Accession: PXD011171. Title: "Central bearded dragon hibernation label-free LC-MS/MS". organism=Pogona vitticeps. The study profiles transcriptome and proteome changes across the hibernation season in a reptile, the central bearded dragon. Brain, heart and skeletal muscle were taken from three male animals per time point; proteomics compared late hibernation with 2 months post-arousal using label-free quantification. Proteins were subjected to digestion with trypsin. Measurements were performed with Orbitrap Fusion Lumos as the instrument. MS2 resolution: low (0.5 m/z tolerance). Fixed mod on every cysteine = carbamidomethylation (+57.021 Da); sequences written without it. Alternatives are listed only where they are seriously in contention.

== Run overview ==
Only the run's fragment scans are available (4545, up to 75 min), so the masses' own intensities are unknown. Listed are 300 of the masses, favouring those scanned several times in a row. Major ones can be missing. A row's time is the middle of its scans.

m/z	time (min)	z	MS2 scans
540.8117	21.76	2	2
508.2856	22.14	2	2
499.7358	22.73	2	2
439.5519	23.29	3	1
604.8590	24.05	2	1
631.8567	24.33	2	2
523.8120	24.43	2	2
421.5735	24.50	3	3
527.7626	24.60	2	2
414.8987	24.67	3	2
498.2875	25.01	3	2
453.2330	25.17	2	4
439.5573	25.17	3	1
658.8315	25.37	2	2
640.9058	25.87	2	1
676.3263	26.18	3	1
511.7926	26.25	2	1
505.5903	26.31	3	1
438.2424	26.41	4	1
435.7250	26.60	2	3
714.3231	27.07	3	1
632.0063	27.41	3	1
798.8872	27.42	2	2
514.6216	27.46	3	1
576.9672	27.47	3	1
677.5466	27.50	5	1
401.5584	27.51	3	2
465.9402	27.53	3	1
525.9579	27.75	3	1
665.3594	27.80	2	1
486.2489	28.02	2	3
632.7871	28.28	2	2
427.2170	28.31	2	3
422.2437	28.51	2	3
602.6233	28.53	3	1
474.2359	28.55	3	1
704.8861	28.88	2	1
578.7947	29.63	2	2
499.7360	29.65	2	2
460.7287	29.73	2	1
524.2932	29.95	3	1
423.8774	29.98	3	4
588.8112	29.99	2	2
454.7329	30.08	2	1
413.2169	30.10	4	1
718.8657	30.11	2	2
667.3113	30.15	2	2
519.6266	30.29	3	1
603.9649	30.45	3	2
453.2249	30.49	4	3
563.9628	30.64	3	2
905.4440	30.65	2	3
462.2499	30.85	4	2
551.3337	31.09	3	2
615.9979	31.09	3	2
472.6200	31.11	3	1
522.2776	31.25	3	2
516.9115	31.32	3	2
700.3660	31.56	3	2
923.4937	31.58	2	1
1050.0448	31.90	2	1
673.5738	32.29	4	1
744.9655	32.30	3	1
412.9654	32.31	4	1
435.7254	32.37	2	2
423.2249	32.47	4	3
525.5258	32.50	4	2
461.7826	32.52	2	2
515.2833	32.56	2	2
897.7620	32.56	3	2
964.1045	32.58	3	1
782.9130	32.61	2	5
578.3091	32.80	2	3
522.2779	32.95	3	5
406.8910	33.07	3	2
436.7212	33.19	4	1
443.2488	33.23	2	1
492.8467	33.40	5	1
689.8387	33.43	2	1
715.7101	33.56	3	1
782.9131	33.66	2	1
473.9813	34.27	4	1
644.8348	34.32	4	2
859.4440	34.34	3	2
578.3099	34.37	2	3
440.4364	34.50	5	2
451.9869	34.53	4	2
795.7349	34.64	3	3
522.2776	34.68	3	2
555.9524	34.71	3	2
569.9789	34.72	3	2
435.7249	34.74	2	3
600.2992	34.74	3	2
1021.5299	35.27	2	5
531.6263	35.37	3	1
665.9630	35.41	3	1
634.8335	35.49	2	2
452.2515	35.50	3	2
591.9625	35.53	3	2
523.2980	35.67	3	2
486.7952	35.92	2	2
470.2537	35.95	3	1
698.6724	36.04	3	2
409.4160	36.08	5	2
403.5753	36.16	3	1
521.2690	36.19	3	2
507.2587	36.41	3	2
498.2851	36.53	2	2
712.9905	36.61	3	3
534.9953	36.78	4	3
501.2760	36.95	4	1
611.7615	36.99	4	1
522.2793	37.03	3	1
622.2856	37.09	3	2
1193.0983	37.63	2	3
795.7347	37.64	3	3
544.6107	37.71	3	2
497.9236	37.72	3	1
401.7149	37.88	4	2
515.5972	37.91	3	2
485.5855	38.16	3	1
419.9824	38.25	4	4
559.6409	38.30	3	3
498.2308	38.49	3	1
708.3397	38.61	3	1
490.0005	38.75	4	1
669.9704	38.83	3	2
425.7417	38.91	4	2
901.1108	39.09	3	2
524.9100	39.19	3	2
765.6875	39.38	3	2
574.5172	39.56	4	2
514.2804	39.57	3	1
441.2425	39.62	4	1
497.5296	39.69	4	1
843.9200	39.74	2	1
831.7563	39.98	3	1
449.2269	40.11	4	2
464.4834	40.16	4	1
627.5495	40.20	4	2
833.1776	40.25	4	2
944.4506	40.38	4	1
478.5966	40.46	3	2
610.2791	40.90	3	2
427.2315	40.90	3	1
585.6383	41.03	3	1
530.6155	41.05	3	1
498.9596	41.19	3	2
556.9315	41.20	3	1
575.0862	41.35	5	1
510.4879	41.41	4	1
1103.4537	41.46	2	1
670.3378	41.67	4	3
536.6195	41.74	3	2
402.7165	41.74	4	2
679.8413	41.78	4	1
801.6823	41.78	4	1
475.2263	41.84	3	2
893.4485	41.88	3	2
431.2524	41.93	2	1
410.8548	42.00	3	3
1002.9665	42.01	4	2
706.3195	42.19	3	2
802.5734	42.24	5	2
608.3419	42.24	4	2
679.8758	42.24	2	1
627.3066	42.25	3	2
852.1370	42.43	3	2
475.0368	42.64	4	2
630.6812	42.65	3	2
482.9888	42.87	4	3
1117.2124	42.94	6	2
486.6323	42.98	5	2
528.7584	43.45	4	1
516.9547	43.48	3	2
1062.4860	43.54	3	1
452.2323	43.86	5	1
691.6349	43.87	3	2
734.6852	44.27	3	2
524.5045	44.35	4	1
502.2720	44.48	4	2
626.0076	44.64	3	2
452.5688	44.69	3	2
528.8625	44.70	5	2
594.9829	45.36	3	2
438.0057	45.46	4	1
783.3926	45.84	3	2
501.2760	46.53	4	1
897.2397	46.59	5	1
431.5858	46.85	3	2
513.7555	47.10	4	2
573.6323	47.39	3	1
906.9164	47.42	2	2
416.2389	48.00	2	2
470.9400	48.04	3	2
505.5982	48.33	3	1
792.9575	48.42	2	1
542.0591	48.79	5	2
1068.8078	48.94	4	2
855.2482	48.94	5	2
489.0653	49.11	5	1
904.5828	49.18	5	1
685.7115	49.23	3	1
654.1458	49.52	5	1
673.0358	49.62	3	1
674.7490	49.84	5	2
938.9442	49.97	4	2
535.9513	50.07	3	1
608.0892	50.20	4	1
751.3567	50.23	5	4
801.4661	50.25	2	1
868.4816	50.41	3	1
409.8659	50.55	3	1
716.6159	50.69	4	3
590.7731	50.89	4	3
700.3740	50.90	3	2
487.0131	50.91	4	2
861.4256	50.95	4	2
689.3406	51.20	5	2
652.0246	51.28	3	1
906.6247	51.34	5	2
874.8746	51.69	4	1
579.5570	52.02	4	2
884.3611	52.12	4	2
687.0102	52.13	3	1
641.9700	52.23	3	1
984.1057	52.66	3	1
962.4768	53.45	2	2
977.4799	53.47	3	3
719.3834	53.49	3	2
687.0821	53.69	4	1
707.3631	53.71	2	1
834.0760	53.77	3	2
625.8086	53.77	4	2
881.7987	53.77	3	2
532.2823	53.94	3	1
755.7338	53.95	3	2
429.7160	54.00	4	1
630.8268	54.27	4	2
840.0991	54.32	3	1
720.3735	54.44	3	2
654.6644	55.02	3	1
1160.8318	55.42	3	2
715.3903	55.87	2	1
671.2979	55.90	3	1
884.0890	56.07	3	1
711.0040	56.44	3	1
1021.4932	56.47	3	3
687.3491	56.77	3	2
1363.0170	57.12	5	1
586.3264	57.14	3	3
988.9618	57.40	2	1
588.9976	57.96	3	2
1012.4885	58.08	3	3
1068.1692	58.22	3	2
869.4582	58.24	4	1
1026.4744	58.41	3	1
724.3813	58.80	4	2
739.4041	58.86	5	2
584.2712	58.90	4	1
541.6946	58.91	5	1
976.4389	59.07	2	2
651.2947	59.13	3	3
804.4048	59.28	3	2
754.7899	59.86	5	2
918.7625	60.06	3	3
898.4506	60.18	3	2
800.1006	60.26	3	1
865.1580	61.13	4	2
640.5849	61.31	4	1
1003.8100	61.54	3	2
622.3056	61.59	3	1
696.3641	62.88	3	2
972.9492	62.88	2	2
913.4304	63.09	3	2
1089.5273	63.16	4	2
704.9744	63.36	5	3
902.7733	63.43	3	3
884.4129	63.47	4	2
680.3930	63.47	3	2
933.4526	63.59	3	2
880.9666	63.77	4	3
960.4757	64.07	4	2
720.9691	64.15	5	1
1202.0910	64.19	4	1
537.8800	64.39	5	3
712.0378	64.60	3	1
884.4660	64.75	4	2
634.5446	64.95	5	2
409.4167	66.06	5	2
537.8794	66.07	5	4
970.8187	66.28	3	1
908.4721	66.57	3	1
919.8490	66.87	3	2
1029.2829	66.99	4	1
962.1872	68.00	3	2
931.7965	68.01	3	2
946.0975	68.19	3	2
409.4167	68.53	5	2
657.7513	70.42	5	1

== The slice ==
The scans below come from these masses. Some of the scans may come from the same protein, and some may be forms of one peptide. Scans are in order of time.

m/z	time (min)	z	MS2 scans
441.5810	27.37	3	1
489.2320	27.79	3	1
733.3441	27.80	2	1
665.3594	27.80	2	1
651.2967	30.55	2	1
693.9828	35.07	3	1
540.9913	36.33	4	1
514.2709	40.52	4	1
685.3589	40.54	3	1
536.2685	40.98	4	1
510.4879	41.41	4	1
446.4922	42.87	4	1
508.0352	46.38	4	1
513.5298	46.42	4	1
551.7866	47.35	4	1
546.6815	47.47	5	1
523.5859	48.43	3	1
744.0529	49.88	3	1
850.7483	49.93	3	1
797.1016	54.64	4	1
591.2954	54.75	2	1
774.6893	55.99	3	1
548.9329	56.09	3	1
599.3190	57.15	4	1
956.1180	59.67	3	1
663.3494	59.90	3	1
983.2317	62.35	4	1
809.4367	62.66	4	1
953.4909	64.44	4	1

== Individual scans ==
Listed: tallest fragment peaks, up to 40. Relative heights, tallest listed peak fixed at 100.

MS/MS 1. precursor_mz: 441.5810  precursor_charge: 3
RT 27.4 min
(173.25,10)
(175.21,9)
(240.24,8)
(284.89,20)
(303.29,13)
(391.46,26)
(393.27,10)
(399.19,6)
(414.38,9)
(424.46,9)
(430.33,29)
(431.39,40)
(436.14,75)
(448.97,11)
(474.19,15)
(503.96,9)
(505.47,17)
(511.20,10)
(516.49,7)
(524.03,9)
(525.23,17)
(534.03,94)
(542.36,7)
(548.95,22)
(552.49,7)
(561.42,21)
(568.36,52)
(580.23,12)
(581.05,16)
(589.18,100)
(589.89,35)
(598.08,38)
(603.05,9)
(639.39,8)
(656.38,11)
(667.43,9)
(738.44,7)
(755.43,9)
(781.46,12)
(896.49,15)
Fragment annotation:
175.21: y1 +R
303.29: y2 +Q
431.39: y3 +K
568.36: y4 +H
284.89: y4 2+
667.43: y5 +V
781.46: y6 +N
391.46: y6 2+
896.49: y7 +D
448.97: y7 2+
505.47: y8 2+ +L
534.03: y9 2+ +G
598.08: y10 2+ +Q
542.36: b5
656.38: b6 +N
755.43: b7 +V
511.20: b9 2+ +HK
414.38: y3-NH3
240.24: b2-NH3
639.39: b6-NH3
738.44: b7-NH3
Peptide matches:
* KQGLDNVHKQR (confidence 99%)
Protein: Kinesin light chain (KLC1, A0A6J0UV87)

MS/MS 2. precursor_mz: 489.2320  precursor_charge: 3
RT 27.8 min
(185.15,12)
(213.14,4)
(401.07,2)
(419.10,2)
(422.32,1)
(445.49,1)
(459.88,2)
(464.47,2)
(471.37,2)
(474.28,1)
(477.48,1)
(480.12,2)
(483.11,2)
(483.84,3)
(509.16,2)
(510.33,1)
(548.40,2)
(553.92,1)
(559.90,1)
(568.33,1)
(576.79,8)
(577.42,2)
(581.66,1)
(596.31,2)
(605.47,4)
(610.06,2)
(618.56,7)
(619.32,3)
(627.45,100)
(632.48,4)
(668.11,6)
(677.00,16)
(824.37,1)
Fragment annotation:
509.16: y4
596.31: y5 +S
576.79: y10 2+
627.45: y11 2+ +T
677.00: y12 2+ +V
213.14: b2 +LV
185.15: a2
Peptide matches:
* LVTGDRNNSSSCR (confidence 99%)
Protein: Gap junction protein (GJA1, A0A6J0TUH9)

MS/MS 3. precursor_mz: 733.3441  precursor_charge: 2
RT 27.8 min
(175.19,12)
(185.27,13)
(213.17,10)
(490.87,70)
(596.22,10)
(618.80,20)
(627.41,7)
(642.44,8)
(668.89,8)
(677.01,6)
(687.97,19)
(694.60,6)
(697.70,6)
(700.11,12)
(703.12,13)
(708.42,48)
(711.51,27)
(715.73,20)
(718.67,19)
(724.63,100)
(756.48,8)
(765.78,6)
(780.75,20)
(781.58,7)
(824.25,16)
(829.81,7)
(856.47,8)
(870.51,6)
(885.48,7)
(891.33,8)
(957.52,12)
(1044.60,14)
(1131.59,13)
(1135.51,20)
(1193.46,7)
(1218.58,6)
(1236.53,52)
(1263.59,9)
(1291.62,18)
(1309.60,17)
The same neutral mass as scan 2, in a different charge state and at about the same time. Recurring here: that scan's b2, y5, y11 2+ and y12 2+.
Fragment annotation:
175.19: y1 +R
596.22: y5
824.25: y7 +NN
490.87: y8 2+ +R
627.41: y11 2+ +TGD
677.01: y12 2+ +V
213.17: b2 +LV
642.44: b6
756.48: b7 +N
870.51: b8 +N
957.52: b9 +S
1044.60: b10 +S
1131.59: b11 +S
1291.62: b12 +C
1135.51: y10-NH3
1236.53: y11-NH3
185.27: a2
1263.59: a12
724.63: parent-H2O 2+
Peptide matches:
* LVTGDRNNSSSCR (confidence 99%)
Protein: Gap junction protein (GJA1, A0A6J0TUH9)

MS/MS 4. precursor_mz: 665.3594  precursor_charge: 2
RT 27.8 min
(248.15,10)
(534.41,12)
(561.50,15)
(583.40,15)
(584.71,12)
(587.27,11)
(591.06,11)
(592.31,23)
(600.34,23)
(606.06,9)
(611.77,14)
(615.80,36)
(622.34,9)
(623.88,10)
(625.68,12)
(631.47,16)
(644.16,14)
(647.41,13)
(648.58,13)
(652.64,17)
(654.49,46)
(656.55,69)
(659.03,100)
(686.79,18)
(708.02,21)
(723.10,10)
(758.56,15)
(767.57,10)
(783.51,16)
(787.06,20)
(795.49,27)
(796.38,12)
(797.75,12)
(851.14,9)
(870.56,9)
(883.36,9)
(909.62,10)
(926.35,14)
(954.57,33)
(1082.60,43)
Fragment annotation:
248.15: y2 +TK
534.41: y5 +SAK
883.36: b8
954.57: b9 +A
1082.60: b10 +K
631.47: y6-H2O
656.55: parent-H2O 2+
Peptide matches:
* RLENAPDSAKTK (confidence 99%)
Protein: ELKS/Rab6-interacting/CAST family member 1 isoform X1 (ERC1, A0ABM5GE60)

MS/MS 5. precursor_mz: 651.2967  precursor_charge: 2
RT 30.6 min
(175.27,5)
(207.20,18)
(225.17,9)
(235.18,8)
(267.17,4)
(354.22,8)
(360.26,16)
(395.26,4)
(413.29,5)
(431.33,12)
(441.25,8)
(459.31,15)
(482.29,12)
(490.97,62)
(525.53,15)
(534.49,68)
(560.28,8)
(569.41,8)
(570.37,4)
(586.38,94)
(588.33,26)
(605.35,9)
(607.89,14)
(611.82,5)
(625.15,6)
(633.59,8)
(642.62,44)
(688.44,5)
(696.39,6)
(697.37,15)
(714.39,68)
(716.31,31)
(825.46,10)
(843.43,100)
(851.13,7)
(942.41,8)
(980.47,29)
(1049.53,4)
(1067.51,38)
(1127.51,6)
Fragment annotation:
175.27: y1 +R
360.26: y3 +GQ
586.38: y5 +PE
714.39: y6 +Q
843.43: y7 +E
980.47: y8 +H
490.97: y8 2+
1067.51: y9 +S
534.49: y9 2+
607.89: y10 2+ +F
235.18: b2 +SF
459.31: b4 +SH
588.33: b5 +E
716.31: b6 +Q
942.41: b8 +PE
1127.51: b10 +GQ
569.41: y5-NH3
696.39: y6-H2O
697.37: y6-NH3
825.46: y7-H2O
413.29: y7-H2O 2+
1049.53: y9-H2O
525.53: y9-H2O 2+
441.25: b4-H2O
207.20: a2
431.33: a4
560.28: a5
642.62: parent-H2O 2+
Peptide matches:
* SFSHEQPEGQR (confidence 99%)
Protein: Reticulon (RTN1, A0ABM5FBZ4)

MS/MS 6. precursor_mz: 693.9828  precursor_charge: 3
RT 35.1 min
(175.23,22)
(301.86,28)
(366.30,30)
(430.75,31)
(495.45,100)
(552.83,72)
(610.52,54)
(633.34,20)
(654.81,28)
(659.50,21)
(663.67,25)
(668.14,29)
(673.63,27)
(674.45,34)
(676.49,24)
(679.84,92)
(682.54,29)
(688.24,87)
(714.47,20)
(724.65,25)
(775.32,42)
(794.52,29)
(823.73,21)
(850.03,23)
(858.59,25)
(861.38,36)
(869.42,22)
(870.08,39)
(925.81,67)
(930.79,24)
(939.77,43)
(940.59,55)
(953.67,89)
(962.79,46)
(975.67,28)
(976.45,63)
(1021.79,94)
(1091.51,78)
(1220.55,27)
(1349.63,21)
Fragment annotation:
175.23: y1 +R
301.86: y5 2+
366.30: y6 2+ +E
430.75: y7 2+ +E
495.45: y8 2+ +E
552.83: y9 2+ +D
610.52: y10 2+ +D
668.14: y11 2+ +D
724.65: y12 2+ +N
861.38: b7
976.45: b8 +D
1091.51: b9 +D
1220.55: b10 +E
1349.63: b11 +E
775.32: b13 2+ +EA
953.67: b16 2+ +ARE
714.47: y6-NH3
688.24: parent-H2O 3+
Peptide matches:
* LAYQRNDDDEEEAARER (confidence 99%)
Protein: Caldesmon isoform X1 (CALD1, A0A6J0V6C4)

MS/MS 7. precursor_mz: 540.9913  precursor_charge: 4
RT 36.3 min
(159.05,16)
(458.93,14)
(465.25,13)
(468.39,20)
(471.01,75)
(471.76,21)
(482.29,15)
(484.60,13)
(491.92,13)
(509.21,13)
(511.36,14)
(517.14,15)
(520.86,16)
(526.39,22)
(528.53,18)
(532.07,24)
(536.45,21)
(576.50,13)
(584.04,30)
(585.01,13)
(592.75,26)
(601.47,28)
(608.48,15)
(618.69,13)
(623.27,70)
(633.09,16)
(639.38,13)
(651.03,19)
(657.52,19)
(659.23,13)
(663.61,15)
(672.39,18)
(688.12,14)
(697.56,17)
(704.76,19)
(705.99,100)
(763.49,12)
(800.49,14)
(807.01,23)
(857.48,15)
Fragment annotation:
639.38: y5
592.75: y9 2+
657.52: y10 2+ +E
705.99: y11 2+ +P
471.01: y11 3+
763.49: y12 2+ +D
807.01: y13 2+ +S
857.48: y14 2+ +T
659.23: y16 3+ +CT
159.05: immonium W
Peptide matches:
* WCTTSDPEQEKCHNLQK (confidence 99%)
Protein: Serotransferrin (TF, A0A6J0T3Z2)

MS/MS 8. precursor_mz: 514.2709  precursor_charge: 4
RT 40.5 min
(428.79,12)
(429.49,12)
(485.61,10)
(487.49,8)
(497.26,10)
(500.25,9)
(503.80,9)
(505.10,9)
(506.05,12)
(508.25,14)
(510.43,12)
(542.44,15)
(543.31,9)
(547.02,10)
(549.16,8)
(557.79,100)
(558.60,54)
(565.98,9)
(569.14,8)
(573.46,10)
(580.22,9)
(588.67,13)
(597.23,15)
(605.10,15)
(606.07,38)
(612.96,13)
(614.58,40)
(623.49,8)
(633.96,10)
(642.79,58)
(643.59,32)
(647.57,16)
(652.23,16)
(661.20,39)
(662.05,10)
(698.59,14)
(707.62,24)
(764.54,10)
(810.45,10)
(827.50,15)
Fragment annotation:
573.46: y4
557.79: y10 2+
614.58: y11 2+ +L
642.79: y12 2+ +G
707.62: y13 2+ +E
764.54: y14 2+ +N
827.50: b8
810.45: b8-NH3
Peptide matches:
* LKTSPNEGLSGNPADIERR (confidence 99%)
Protein: Calcium-transporting ATPase (ATP2B1, A0A6J0S9S0)

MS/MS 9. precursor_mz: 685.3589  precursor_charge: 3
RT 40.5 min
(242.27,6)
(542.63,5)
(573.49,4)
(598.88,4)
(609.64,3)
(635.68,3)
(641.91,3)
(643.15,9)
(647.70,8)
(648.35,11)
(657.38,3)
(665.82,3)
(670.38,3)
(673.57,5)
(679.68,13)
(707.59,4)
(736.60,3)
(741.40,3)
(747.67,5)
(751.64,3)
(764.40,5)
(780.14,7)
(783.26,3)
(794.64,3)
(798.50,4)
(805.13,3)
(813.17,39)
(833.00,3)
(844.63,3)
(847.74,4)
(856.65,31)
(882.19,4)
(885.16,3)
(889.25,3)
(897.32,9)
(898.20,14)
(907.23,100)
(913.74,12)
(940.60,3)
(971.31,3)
The same neutral mass as scan 8, at another charge and at about the same time. Recurring here: that scan's y4, y12 2+, y13 2+ and y14 2+.
Fragment annotation:
573.49: y4
643.15: y12 2+
707.59: y13 2+ +E
764.40: y14 2+ +N
813.17: y15 2+ +P
907.23: y17 2+ +TS
971.31: y18 2+ +K
242.27: b2 +LK
648.35: b13 2+
670.38: y5-H2O
898.20: y17-H2O 2+
856.65: y7 or y16 2+
679.68: parent-H2O 3+
Peptide matches:
* LKTSPNEGLSGNPADIERR (confidence 99%)
Protein: Calcium-transporting ATPase (ATP2B1, A0A6J0S9S0)

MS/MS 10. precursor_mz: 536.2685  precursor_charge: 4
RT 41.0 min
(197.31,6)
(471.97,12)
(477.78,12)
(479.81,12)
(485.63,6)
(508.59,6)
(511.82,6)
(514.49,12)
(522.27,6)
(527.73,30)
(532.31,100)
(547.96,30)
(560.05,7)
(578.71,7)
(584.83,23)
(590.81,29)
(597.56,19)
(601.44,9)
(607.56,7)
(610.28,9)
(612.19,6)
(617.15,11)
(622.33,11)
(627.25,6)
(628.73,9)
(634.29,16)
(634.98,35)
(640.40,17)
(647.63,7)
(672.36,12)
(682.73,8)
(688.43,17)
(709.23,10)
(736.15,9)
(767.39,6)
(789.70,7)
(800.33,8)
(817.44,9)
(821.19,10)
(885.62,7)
Fragment annotation:
514.49: y4
601.44: y5 +S
688.43: y6 +S
817.44: y7 +E
477.78: y8 2+ +H
610.28: y10 2+ +KH
736.15: y12 2+ +NH
821.19: y14 2+ +GL
547.96: y14 3+
885.62: y15 2+ +E
590.81: y15 3+
672.36: b6
Peptide matches:
* QLMEGLNHKHHESSPLER (confidence 99%)
Protein: Secretogranin-1 (CHGB, A0ABM5GN56)

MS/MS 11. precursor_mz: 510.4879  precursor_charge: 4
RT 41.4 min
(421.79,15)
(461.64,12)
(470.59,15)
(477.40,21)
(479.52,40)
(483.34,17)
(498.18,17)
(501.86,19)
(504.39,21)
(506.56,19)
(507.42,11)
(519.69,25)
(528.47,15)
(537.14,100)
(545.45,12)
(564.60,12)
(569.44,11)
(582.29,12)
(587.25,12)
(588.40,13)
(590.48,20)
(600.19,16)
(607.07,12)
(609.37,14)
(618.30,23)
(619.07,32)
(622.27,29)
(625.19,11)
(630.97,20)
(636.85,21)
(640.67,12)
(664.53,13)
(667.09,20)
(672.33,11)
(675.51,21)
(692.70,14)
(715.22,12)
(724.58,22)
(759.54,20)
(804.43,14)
Fragment annotation:
477.40: y4
590.48: y5 +L
479.52: y8 2+ +DDH
537.14: y9 2+ +D
618.30: y10 2+ +Y
675.51: y11 2+ +N
504.39: b4
804.43: b7 +ADN
Peptide matches:
* MKLMADNYDDDHLKSSR (confidence 99%)
Protein: ELKS/Rab6-interacting/CAST family member 1 isoform X1 (ERC1, A0ABM5GE60)

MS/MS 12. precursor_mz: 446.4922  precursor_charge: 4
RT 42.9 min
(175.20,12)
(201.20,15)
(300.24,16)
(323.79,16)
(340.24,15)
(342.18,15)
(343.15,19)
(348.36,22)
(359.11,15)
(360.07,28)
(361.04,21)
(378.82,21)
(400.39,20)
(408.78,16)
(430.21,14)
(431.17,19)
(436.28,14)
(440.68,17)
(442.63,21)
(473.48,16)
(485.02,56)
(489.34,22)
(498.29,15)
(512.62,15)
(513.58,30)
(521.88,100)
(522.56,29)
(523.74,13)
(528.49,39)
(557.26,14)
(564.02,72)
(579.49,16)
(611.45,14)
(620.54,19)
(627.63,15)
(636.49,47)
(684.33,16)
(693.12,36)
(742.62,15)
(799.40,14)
Fragment annotation:
175.20: y1 +R
408.78: y6 2+
473.48: y7 2+ +E
521.88: y8 2+ +P
348.36: y8 3+
579.49: y9 2+ +D
636.49: y10 2+ +N
693.12: y11 2+ +L
742.62: y12 2+ +V
300.24: b3 +VAE
799.40: y6-NH3
Peptide matches:
* VAEVLNDPESIERRR (confidence 99%)
Protein: Kinesin light chain (KLC1, A0A6J0UV87)

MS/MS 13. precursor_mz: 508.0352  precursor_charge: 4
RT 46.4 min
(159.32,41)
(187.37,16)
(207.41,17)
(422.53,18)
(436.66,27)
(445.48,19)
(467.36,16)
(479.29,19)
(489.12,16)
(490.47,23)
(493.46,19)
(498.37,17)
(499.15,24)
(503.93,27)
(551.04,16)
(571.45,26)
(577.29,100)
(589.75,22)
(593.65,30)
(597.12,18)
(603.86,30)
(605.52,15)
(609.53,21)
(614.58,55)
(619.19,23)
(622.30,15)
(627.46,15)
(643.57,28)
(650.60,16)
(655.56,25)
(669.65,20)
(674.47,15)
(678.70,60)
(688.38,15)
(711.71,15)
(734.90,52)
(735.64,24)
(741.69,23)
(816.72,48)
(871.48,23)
Fragment annotation:
445.48: y4
614.58: y11 2+
678.70: y12 2+ +Q
734.90: y13 2+ +L
490.47: y13 3+
816.72: y14 2+ +Y
577.29: y15 3+ +P
674.47: b6
605.52: y11-H2O 2+
159.32: a2
503.93: parent-H2O 4+
Peptide matches:
* SVNPYLQGQRLDNVVAKK (confidence 90%)
Protein: Rho GTPase-activating protein 11A (ARHGAP11A, A0ABM5FNU0)

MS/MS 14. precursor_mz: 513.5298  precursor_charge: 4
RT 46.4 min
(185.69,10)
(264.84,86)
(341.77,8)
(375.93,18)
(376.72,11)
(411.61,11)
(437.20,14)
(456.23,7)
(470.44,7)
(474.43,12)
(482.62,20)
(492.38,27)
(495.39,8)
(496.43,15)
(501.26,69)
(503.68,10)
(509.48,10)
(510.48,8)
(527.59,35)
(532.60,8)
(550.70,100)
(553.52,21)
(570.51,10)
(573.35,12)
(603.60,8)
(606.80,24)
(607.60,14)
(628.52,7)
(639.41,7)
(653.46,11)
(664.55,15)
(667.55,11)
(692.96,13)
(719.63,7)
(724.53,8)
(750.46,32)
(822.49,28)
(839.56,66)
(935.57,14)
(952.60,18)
Fragment annotation:
527.59: y4
550.70: y9 2+
606.80: y10 2+ +I
664.55: y11 2+ +D
692.96: y12 2+ +G
553.52: b5
667.55: b6 +N
724.53: b7 +G
839.56: b8 +D
952.60: b9 +I
822.49: b8-NH3
Peptide matches:
* VRILANGDIVQDDDPRVR (confidence 90%)
Protein: Protein FAM241B (FAM241B, A0A6J0UUP0)

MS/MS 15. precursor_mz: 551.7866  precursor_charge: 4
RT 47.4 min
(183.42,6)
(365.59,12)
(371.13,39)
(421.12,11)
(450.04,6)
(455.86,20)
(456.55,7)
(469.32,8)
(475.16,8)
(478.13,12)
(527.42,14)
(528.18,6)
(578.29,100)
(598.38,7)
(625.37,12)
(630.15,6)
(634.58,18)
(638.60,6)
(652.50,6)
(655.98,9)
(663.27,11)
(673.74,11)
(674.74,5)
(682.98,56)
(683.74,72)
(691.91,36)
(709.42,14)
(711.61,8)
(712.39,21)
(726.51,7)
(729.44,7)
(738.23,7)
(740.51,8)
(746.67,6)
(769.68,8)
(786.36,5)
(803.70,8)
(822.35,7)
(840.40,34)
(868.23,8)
Fragment annotation:
740.51: y6
371.13: y6 2+
478.13: y8 2+ +VD
527.42: y9 2+ +V
578.29: y10 2+ +T
634.58: y11 2+ +L
682.98: y12 2+ +P
455.86: y12 3+
803.70: y14 2+ +LQ
868.23: y15 2+ +E
691.91: y19 3+
712.39: b7
840.40: b8 +Q
421.12: b8 2+
469.32: b9 2+ +P
822.35: b8-H2O
Peptide matches:
* MGSGHELQPLTVVDQRPPSR (confidence 99%)
Protein: Gap junction protein (GJA1, A0A6J0TUH9)

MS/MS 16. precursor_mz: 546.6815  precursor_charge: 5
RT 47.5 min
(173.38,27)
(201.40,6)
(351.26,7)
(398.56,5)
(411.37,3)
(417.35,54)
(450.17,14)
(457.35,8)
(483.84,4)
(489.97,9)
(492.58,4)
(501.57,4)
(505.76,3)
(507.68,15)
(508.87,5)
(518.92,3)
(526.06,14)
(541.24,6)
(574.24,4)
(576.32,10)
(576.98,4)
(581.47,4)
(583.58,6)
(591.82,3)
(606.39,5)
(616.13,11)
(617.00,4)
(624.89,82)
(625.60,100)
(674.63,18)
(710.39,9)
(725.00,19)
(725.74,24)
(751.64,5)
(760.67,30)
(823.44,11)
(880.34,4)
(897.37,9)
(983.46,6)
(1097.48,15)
Fragment annotation:
457.35: y8 2+
526.06: y9 2+ +H
576.32: y10 2+ +T
624.89: y11 2+ +P
674.63: y12 2+ +V
450.17: y12 3+
725.00: y13 2+ +T
760.67: y14 2+ +A
507.68: y14 3+
710.39: b6
823.44: b7 +I
983.46: b8 +C
1097.48: b9 +N
625.60: b17 3+
751.64: y14-H2O 2+
Peptide matches:
* SIQDHEICNLATVPTHGVVTRPER (confidence 99%)
Protein: Serotransferrin (TF, A0A6J0T3Z2)

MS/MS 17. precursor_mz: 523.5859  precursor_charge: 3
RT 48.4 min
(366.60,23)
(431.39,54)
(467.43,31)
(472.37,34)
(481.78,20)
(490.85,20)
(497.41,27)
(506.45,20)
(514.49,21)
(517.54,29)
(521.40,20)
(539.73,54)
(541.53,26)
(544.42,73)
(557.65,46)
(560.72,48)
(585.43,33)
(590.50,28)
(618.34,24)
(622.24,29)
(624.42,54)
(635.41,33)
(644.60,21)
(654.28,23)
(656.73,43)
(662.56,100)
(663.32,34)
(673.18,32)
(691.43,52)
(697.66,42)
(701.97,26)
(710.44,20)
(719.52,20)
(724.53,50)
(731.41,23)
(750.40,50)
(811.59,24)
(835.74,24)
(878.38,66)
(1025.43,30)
Fragment annotation:
431.39: y3 +QQR
544.42: y4 +L
691.43: y5 +F
472.37: b4
635.41: b5 +Y
750.40: b6 +D
878.38: b7 +Q
1025.43: b8 +F
618.34: b5-NH3
Peptide matches:
* AREDYDQFLQQR (confidence 99%)
Protein: Prickle-like protein 2 isoform X1 (PRICKLE2, A0A6J0UNF3)

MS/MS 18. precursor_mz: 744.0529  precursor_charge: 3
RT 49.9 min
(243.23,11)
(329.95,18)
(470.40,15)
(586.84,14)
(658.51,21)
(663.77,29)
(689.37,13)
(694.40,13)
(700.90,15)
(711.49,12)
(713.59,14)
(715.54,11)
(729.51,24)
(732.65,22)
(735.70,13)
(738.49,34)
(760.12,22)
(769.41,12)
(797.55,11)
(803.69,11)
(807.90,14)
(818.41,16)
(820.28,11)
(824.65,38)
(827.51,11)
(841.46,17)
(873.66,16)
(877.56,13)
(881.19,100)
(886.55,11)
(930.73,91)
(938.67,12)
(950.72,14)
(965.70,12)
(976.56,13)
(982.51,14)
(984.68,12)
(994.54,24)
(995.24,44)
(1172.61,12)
Fragment annotation:
658.51: y5
329.95: y5 2+
886.55: y7 +LD
760.12: y13 2+
824.65: y14 2+ +E
881.19: y15 2+ +I
930.73: y16 2+ +V
994.54: y17 2+ +K
243.23: b2 +NQ
470.40: b4 +KV
841.46: b7 +IEE
729.51: b13 2+
950.72: b17 2+
694.40: b6-H2O
663.77: y17 3+ or b12-H2O 2+
738.49: parent-H2O 3+
Peptide matches:
* NQKVIEEAPSTFLDPETRR (confidence 99%)
Protein: Propionyl-CoA carboxylase alpha chain, mitochondrial (PCCA, A0ABM5FZB9)

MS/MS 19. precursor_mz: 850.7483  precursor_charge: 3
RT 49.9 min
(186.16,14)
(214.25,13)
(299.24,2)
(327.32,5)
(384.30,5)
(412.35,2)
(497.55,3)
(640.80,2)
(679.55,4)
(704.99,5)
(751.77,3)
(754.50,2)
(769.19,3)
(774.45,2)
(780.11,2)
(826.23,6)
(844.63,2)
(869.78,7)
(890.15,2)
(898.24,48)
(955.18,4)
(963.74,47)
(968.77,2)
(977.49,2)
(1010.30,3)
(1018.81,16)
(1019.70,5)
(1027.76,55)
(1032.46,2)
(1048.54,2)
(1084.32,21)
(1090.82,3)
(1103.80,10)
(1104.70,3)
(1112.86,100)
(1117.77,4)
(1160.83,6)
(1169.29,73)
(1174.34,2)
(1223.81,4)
Fragment annotation:
704.99: y14 2+
769.19: y15 2+ +Q
826.23: y16 2+ +N
869.78: y17 2+ +S
898.24: y18 2+ +G
963.74: y19 2+ +M
1027.76: y20 2+ +Q
1084.32: y21 2+ +L
1112.86: y22 2+ +G
1169.29: y23 2+ +I
780.11: y23 3+
214.25: b2 +NV
327.32: b3 +I
384.30: b4 +G
497.55: b5 +L
977.49: y9-NH3
1018.81: y20-H2O 2+
1103.80: y22-H2O 2+
186.16: a2
299.24: a3
Peptide matches:
* NVIGLQMGSNQGASQAGMTGYGRPR (confidence 90%)
Protein: Transgelin (TAGLN, A0ABM5EQP8)

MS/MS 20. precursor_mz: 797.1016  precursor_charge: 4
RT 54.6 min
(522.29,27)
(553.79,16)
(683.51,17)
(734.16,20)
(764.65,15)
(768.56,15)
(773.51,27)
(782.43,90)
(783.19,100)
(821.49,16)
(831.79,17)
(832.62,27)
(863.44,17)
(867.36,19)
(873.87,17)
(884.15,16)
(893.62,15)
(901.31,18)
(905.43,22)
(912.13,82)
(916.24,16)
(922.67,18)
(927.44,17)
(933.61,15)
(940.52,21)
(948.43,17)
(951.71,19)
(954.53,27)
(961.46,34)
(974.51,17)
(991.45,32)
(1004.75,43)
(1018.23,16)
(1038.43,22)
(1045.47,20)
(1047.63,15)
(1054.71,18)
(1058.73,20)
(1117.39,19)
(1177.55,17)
Fragment annotation:
553.79: y10 2+
683.51: y13 2+ +SGD
734.16: y14 2+ +T
782.43: y15 2+ +P
912.13: y17 2+ +CV
961.46: y18 2+ +V
863.44: b7
991.45: b8 +Q
1177.55: b9 +W
954.53: b16 2+
1004.75: b27 3+ or y19 2+
Peptide matches:
* KSDCGEWQWSVCVPTSGDCGLGTREGTR (confidence 90%)
Protein: Pleiotrophin (PTN, A0A6J0TH65)

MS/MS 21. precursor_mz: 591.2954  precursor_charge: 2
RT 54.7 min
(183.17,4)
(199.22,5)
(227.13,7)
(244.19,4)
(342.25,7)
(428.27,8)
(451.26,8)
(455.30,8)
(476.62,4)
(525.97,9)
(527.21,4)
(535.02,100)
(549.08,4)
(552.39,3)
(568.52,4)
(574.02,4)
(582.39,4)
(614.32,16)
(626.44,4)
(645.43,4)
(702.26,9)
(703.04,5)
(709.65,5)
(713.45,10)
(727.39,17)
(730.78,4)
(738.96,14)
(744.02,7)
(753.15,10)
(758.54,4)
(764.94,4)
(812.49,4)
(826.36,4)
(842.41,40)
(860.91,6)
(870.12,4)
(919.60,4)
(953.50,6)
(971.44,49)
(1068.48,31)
Fragment annotation:
451.26: y3 +FER
614.32: y4 +Y
727.39: y5 +L
842.41: y6 +D
971.44: y7 +E
1068.48: y8 +P
535.02: y8 2+
455.30: b4
953.50: y7-H2O
525.97: y8-H2O 2+
713.45: b6-H2O
183.17: a2
582.39: parent-H2O 2+
Peptide matches:
* LPEDLYFER (confidence 99%)
Protein: Cytochrome b-c1 complex subunit 7 (UQCRB, A0ABM5GC73)

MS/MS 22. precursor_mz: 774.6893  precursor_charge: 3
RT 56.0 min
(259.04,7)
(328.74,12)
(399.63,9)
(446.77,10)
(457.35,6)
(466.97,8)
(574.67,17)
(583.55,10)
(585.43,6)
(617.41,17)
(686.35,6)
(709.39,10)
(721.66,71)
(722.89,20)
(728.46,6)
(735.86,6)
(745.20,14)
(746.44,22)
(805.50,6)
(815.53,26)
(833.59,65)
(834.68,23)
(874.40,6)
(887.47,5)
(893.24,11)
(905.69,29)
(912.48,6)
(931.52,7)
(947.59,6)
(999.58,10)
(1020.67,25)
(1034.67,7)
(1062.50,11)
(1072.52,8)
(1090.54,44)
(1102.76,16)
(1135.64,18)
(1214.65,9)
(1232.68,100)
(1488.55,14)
Fragment annotation:
574.67: y5
721.66: y6 +F
905.69: y8 +AI
1020.67: y9 +D
1135.64: y10 +D
1232.68: y11 +P
583.55: b6
746.44: b7 +Y
833.59: b8 +S
1090.54: b10 +PC
709.39: b13 2+ +PDD
1488.55: b14 +A
745.20: b14 2+
887.47: y8-H2O
728.46: b7-H2O
815.53: b8-H2O
912.48: b9-H2O
1072.52: b10-H2O
585.43: b11-H2O 2+
805.50: a8
Peptide matches:
* TGSAHEYSPCPDDAIFQSLAR (confidence 99%)
Protein: Carboxypeptidase E (CPE, A0ABM5GIU5)

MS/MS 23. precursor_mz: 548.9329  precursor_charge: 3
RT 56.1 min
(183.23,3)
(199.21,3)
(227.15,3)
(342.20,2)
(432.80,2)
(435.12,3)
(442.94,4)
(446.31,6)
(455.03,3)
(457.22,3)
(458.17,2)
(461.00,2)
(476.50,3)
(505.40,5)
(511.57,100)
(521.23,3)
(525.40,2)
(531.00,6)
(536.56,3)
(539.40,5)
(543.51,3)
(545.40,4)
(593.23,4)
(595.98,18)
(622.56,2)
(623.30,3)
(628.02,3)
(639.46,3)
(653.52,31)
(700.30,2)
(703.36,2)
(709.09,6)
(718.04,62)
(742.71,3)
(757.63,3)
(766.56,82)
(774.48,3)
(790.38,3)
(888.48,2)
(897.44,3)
Fragment annotation:
539.40: y7 2+
595.98: y8 2+ +L
653.52: y9 2+ +D
718.04: y10 2+ +E
766.56: y11 2+ +P
511.57: y11 3+
183.23: a2
Peptide matches:
* LPEDLYFERCFR (confidence 99%)
Protein: Cytochrome b-c1 complex subunit 7 (UQCRB, A0ABM5GC73)

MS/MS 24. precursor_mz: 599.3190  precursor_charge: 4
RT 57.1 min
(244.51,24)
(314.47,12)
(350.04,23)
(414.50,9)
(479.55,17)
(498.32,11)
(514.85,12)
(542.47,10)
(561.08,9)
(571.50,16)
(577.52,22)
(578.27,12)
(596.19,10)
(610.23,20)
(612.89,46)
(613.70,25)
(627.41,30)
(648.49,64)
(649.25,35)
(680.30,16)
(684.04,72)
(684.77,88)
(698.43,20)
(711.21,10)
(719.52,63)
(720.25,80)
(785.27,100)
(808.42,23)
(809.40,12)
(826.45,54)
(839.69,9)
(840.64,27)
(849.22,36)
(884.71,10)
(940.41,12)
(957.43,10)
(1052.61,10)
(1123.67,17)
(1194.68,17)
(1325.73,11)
Fragment annotation:
244.51: y2 +PK
612.89: y11 2+
648.49: y12 2+ +A
684.04: y13 2+ +A
719.52: y14 2+ +A
785.27: y15 2+ +M
849.22: y16 2+ +Q
884.71: y17 2+ +A
498.32: b5
627.41: b6 +E
314.47: b6 2+
698.43: b7 +A
350.04: b7 2+
826.45: b8 +Q
957.43: b9 +M
479.55: b9 2+
514.85: b10 2+ +A
610.23: b6-NH3
680.30: b7-H2O
808.42: b8-H2O
940.41: b9-NH3 or y18-H2O 2+
809.40: b8-H2O M+1
Peptide matches:
* QGPTNEAQMAAAAALARLEQKPK (confidence 90%)
Protein: UBX domain-containing protein 6 isoform X1 (UBXN6, A0ABM5EM55)

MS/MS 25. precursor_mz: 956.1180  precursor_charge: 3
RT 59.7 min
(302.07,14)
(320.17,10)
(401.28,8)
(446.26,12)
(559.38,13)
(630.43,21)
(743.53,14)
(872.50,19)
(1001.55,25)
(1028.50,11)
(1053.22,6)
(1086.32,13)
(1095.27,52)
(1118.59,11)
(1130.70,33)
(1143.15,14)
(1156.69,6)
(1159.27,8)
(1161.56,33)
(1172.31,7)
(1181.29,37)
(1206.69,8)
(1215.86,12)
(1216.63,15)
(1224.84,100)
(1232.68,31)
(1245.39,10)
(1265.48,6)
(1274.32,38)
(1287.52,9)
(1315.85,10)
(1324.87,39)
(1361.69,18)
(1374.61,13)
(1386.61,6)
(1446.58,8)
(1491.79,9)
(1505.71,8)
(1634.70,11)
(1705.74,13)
Fragment annotation:
446.26: y4
559.38: y5 +L
630.43: y6 +A
743.53: y7 +L
872.50: y8 +E
1001.55: y9 +E
1161.56: y10 +C
1232.68: y11 +A
1361.69: y12 +E
1095.27: y19 2+
1130.70: y20 2+ +A
1181.29: y21 2+ +T
1224.84: y22 2+ +S
1274.32: y23 2+ +V
1324.87: y24 2+ +T
320.17: b3 +SMT
1374.61: b13
1505.71: b14 +M
1634.70: b15 +E
1705.74: b16 +A
1172.31: y21-H2O 2+
1315.85: y24-H2O 2+
302.07: b3-H2O
401.28: b4-H2O
Peptide matches:
* SMTVSTAPRQGEEMEACEELALALSR (confidence 99%)
Protein: Protein MTSS 1 isoform X1 (MTSS1, A0ABM5GCM3)

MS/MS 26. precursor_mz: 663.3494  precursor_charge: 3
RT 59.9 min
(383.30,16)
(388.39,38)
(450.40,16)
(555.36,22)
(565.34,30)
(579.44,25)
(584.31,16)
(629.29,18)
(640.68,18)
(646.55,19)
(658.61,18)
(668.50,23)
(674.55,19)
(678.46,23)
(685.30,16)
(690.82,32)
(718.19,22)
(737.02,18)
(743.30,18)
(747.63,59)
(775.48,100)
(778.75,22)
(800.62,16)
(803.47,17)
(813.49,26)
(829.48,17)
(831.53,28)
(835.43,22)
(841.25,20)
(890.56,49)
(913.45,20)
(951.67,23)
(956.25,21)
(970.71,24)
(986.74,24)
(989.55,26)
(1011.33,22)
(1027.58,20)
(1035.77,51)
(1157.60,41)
Fragment annotation:
450.40: y4
565.34: y5 +D
678.46: y6 +L
775.48: y7 +P
388.39: y7 2+
890.56: y8 +D
989.55: y9 +V
1157.60: y11 +PA
579.44: y11 2+
555.36: b6
668.50: b7 +I
831.53: b8 +Y
737.02: y14-H2O 2+
813.49: b8-H2O or b16 2+
Peptide matches:
* AIAELGIYPAVDPLDSTSR (confidence 99%)
Protein: ATP synthase subunit beta (ATP5F1B, A0A6J0SV67)

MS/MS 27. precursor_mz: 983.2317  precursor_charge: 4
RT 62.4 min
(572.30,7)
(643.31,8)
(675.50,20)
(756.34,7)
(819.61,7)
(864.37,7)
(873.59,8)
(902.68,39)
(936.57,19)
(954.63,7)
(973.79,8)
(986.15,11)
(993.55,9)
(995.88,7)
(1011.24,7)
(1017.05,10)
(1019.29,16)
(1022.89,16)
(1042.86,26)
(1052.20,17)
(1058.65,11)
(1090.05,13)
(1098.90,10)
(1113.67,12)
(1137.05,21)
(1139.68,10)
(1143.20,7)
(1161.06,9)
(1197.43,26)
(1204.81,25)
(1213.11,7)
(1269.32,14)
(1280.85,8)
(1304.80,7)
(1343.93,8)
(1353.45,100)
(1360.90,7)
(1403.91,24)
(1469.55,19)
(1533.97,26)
Fragment annotation:
1139.68: y9
675.50: y11 2+ +PI
1161.06: y20 2+
1204.81: y21 2+ +S
1269.32: y22 2+ +E
1304.80: y23 2+ +A
1353.45: y24 2+ +P
902.68: y24 3+
1403.91: y25 2+ +T
936.57: y25 3+
1469.55: y26 2+ +M
1533.97: y27 2+ +E
1022.89: y27 3+
993.55: b10 or y8-NH3
Peptide matches:
* GLFSSDSGIEMTPAESTDINKTLADPIEQMKLEAYK (confidence 90%)
Protein: Reticulon (RTN1, A0ABM5FBZ4)

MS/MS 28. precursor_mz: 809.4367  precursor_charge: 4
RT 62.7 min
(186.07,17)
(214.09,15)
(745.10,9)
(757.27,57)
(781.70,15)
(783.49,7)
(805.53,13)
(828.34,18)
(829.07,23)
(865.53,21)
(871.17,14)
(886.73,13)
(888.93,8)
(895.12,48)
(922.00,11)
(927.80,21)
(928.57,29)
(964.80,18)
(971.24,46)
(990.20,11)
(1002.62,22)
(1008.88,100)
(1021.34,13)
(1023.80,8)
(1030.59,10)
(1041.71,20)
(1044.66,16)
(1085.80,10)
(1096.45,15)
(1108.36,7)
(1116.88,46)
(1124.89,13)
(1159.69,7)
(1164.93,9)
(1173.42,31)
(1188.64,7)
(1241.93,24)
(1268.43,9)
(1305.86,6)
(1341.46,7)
Fragment annotation:
757.27: y7
886.73: y8 +E
1044.66: y10 +GT
1159.69: y11 +D
1023.80: y19 2+
1116.88: y21 2+ +GE
745.10: y21 3+
1173.42: y22 2+ +L
1241.93: y23 2+ +H
828.34: y23 3+
1305.86: y24 2+ +Q
871.17: y24 3+
1341.46: y25 2+ +A
927.80: y26 3+ +V
1041.71: y29 3+ +VLE
1096.45: b20 2+
1124.89: b21 2+ +G
1268.43: b24 2+ +TEG
928.57: b17-H2O 2+
Peptide matches:
* LVLEVAQHLGENTVRTIAMDGTEGLVRGQK (confidence 99%)
Protein: ATP synthase subunit beta (ATP5F1B, A0A6J0SV67)

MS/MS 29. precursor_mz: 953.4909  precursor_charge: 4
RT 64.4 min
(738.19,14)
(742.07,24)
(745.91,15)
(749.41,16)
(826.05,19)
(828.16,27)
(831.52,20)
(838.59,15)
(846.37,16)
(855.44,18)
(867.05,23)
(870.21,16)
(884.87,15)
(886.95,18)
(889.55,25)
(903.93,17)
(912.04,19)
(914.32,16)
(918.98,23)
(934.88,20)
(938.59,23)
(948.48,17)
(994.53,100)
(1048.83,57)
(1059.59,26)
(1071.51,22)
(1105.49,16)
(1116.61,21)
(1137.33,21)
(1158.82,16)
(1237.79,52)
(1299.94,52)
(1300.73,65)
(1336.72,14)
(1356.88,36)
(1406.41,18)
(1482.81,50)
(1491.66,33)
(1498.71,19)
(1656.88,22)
Fragment annotation:
889.55: y7
1059.59: y9 +GL
1158.82: y10 +V
1482.81: y13 +PNI
742.07: y13 2+
1137.33: y20 2+
1299.94: y23 2+ +PLD
867.05: y23 3+
1356.88: y24 2+ +D
994.53: y27 3+ +PAV
1048.83: y28 3+ +Y
1105.49: y30 3+ +GI
831.52: b8
Peptide matches:
* AIAELGIYPAVDPLDSTSRIMDPNIVGLEHYDVAR (confidence 90%)
Protein: ATP synthase subunit beta (ATP5F1B, A0A6J0SV67)

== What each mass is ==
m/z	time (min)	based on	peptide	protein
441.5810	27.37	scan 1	KQGLDNVHKQR	KLC1
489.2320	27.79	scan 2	LVTGDRNNSSSCR	GJA1
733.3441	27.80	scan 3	LVTGDRNNSSSCR	GJA1
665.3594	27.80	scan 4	RLENAPDSAKTK	ERC1
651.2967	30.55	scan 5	SFSHEQPEGQR	RTN1
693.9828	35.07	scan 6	LAYQRNDDDEEEAARER	CALD1
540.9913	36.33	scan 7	WCTTSDPEQEKCHNLQK	Serotransferrin (A0A6J0T3Z2)
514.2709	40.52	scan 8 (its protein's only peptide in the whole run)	LKTSPNEGLSGNPADIERR	ATP2B1 (rests on one peptide)
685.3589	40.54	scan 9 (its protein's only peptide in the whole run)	LKTSPNEGLSGNPADIERR	ATP2B1 (rests on one peptide)
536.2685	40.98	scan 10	QLMEGLNHKHHESSPLER	CHGB
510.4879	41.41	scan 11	MKLMADNYDDDHLKSSR	ERC1
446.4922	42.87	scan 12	VAEVLNDPESIERRR	KLC1
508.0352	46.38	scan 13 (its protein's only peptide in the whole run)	SVNPYLQGQRLDNVVAKK	ARHGAP11A (rests on one peptide)
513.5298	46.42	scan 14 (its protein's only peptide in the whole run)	VRILANGDIVQDDDPRVR	FAM241B (rests on one peptide)
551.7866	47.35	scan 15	MGSGHELQPLTVVDQRPPSR	GJA1
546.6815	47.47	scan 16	SIQDHEICNLATVPTHGVVTRPER	Serotransferrin (A0A6J0T3Z2)
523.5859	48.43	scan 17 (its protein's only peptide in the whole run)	AREDYDQFLQQR	PRICKLE2 (rests on one peptide)
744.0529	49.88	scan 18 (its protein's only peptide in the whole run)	NQKVIEEAPSTFLDPETRR	PCCA (rests on one peptide)
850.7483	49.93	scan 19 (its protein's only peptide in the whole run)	NVIGLQMGSNQGASQAGMTGYGRPR	TAGLN (rests on one peptide)
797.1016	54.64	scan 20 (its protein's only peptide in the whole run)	KSDCGEWQWSVCVPTSGDCGLGTREGTR	PTN (rests on one peptide)
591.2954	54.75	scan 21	LPEDLYFER	UQCRB
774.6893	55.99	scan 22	TGSAHEYSPCPDDAIFQSLAR	CPE
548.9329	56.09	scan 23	LPEDLYFERCFR	UQCRB
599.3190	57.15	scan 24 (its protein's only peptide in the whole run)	QGPTNEAQMAAAAALARLEQKPK	UBXN6 (rests on one peptide)
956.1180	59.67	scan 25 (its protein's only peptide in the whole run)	SMTVSTAPRQGEEMEACEELALALSR	MTSS1 (rests on one peptide)
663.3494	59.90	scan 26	AIAELGIYPAVDPLDSTSR	ATP5F1B
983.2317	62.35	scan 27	GLFSSDSGIEMTPAESTDINKTLADPIEQMKLEAYK	RTN1
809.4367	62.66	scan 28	LVLEVAQHLGENTVRTIAMDGTEGLVRGQK	ATP5F1B
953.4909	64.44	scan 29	AIAELGIYPAVDPLDSTSRIMDPNIVGLEHYDVAR	ATP5F1B

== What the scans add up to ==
- Scans 1 and 12: 2 peptides of Kinesin light chain (KLC1, A0A6J0UV87). These scans cover residues 495-520 of its 637 residues.
- Scans 2, 3 and 15: 2 peptides of Gap junction protein (GJA1, A0A6J0TUH9). These scans cover residues 287-299 and 347-366 of its 382 residues.
- Scans 4 and 11: 2 peptides of ELKS/Rab6-interacting/CAST family member 1 isoform X1 (ERC1, A0ABM5GE60). These scans cover residues 367-378 and 995-1011 of its 1131 residues.
- Scans 5 and 27: 2 peptides of Reticulon (RTN1, A0ABM5FBZ4). These scans cover residues 147-182 and 339-349 of its 762 residues.
- Scans 7 and 16: 2 peptides of Serotransferrin (TF, A0A6J0T3Z2). These scans cover residues 25-41 and 593-616 of its 702 residues.
- Scans 21 and 23: 2 peptides of Cytochrome b-c1 complex subunit 7 (UQCRB, A0ABM5GC73). These scans cover residues 94-105 of its 154 residues.
- Scans 26, 28 and 29: 3 peptides of ATP synthase subunit beta (ATP5F1B, A0A6J0SV67). These scans cover residues 98-127 and 391-425 of its 531 residues.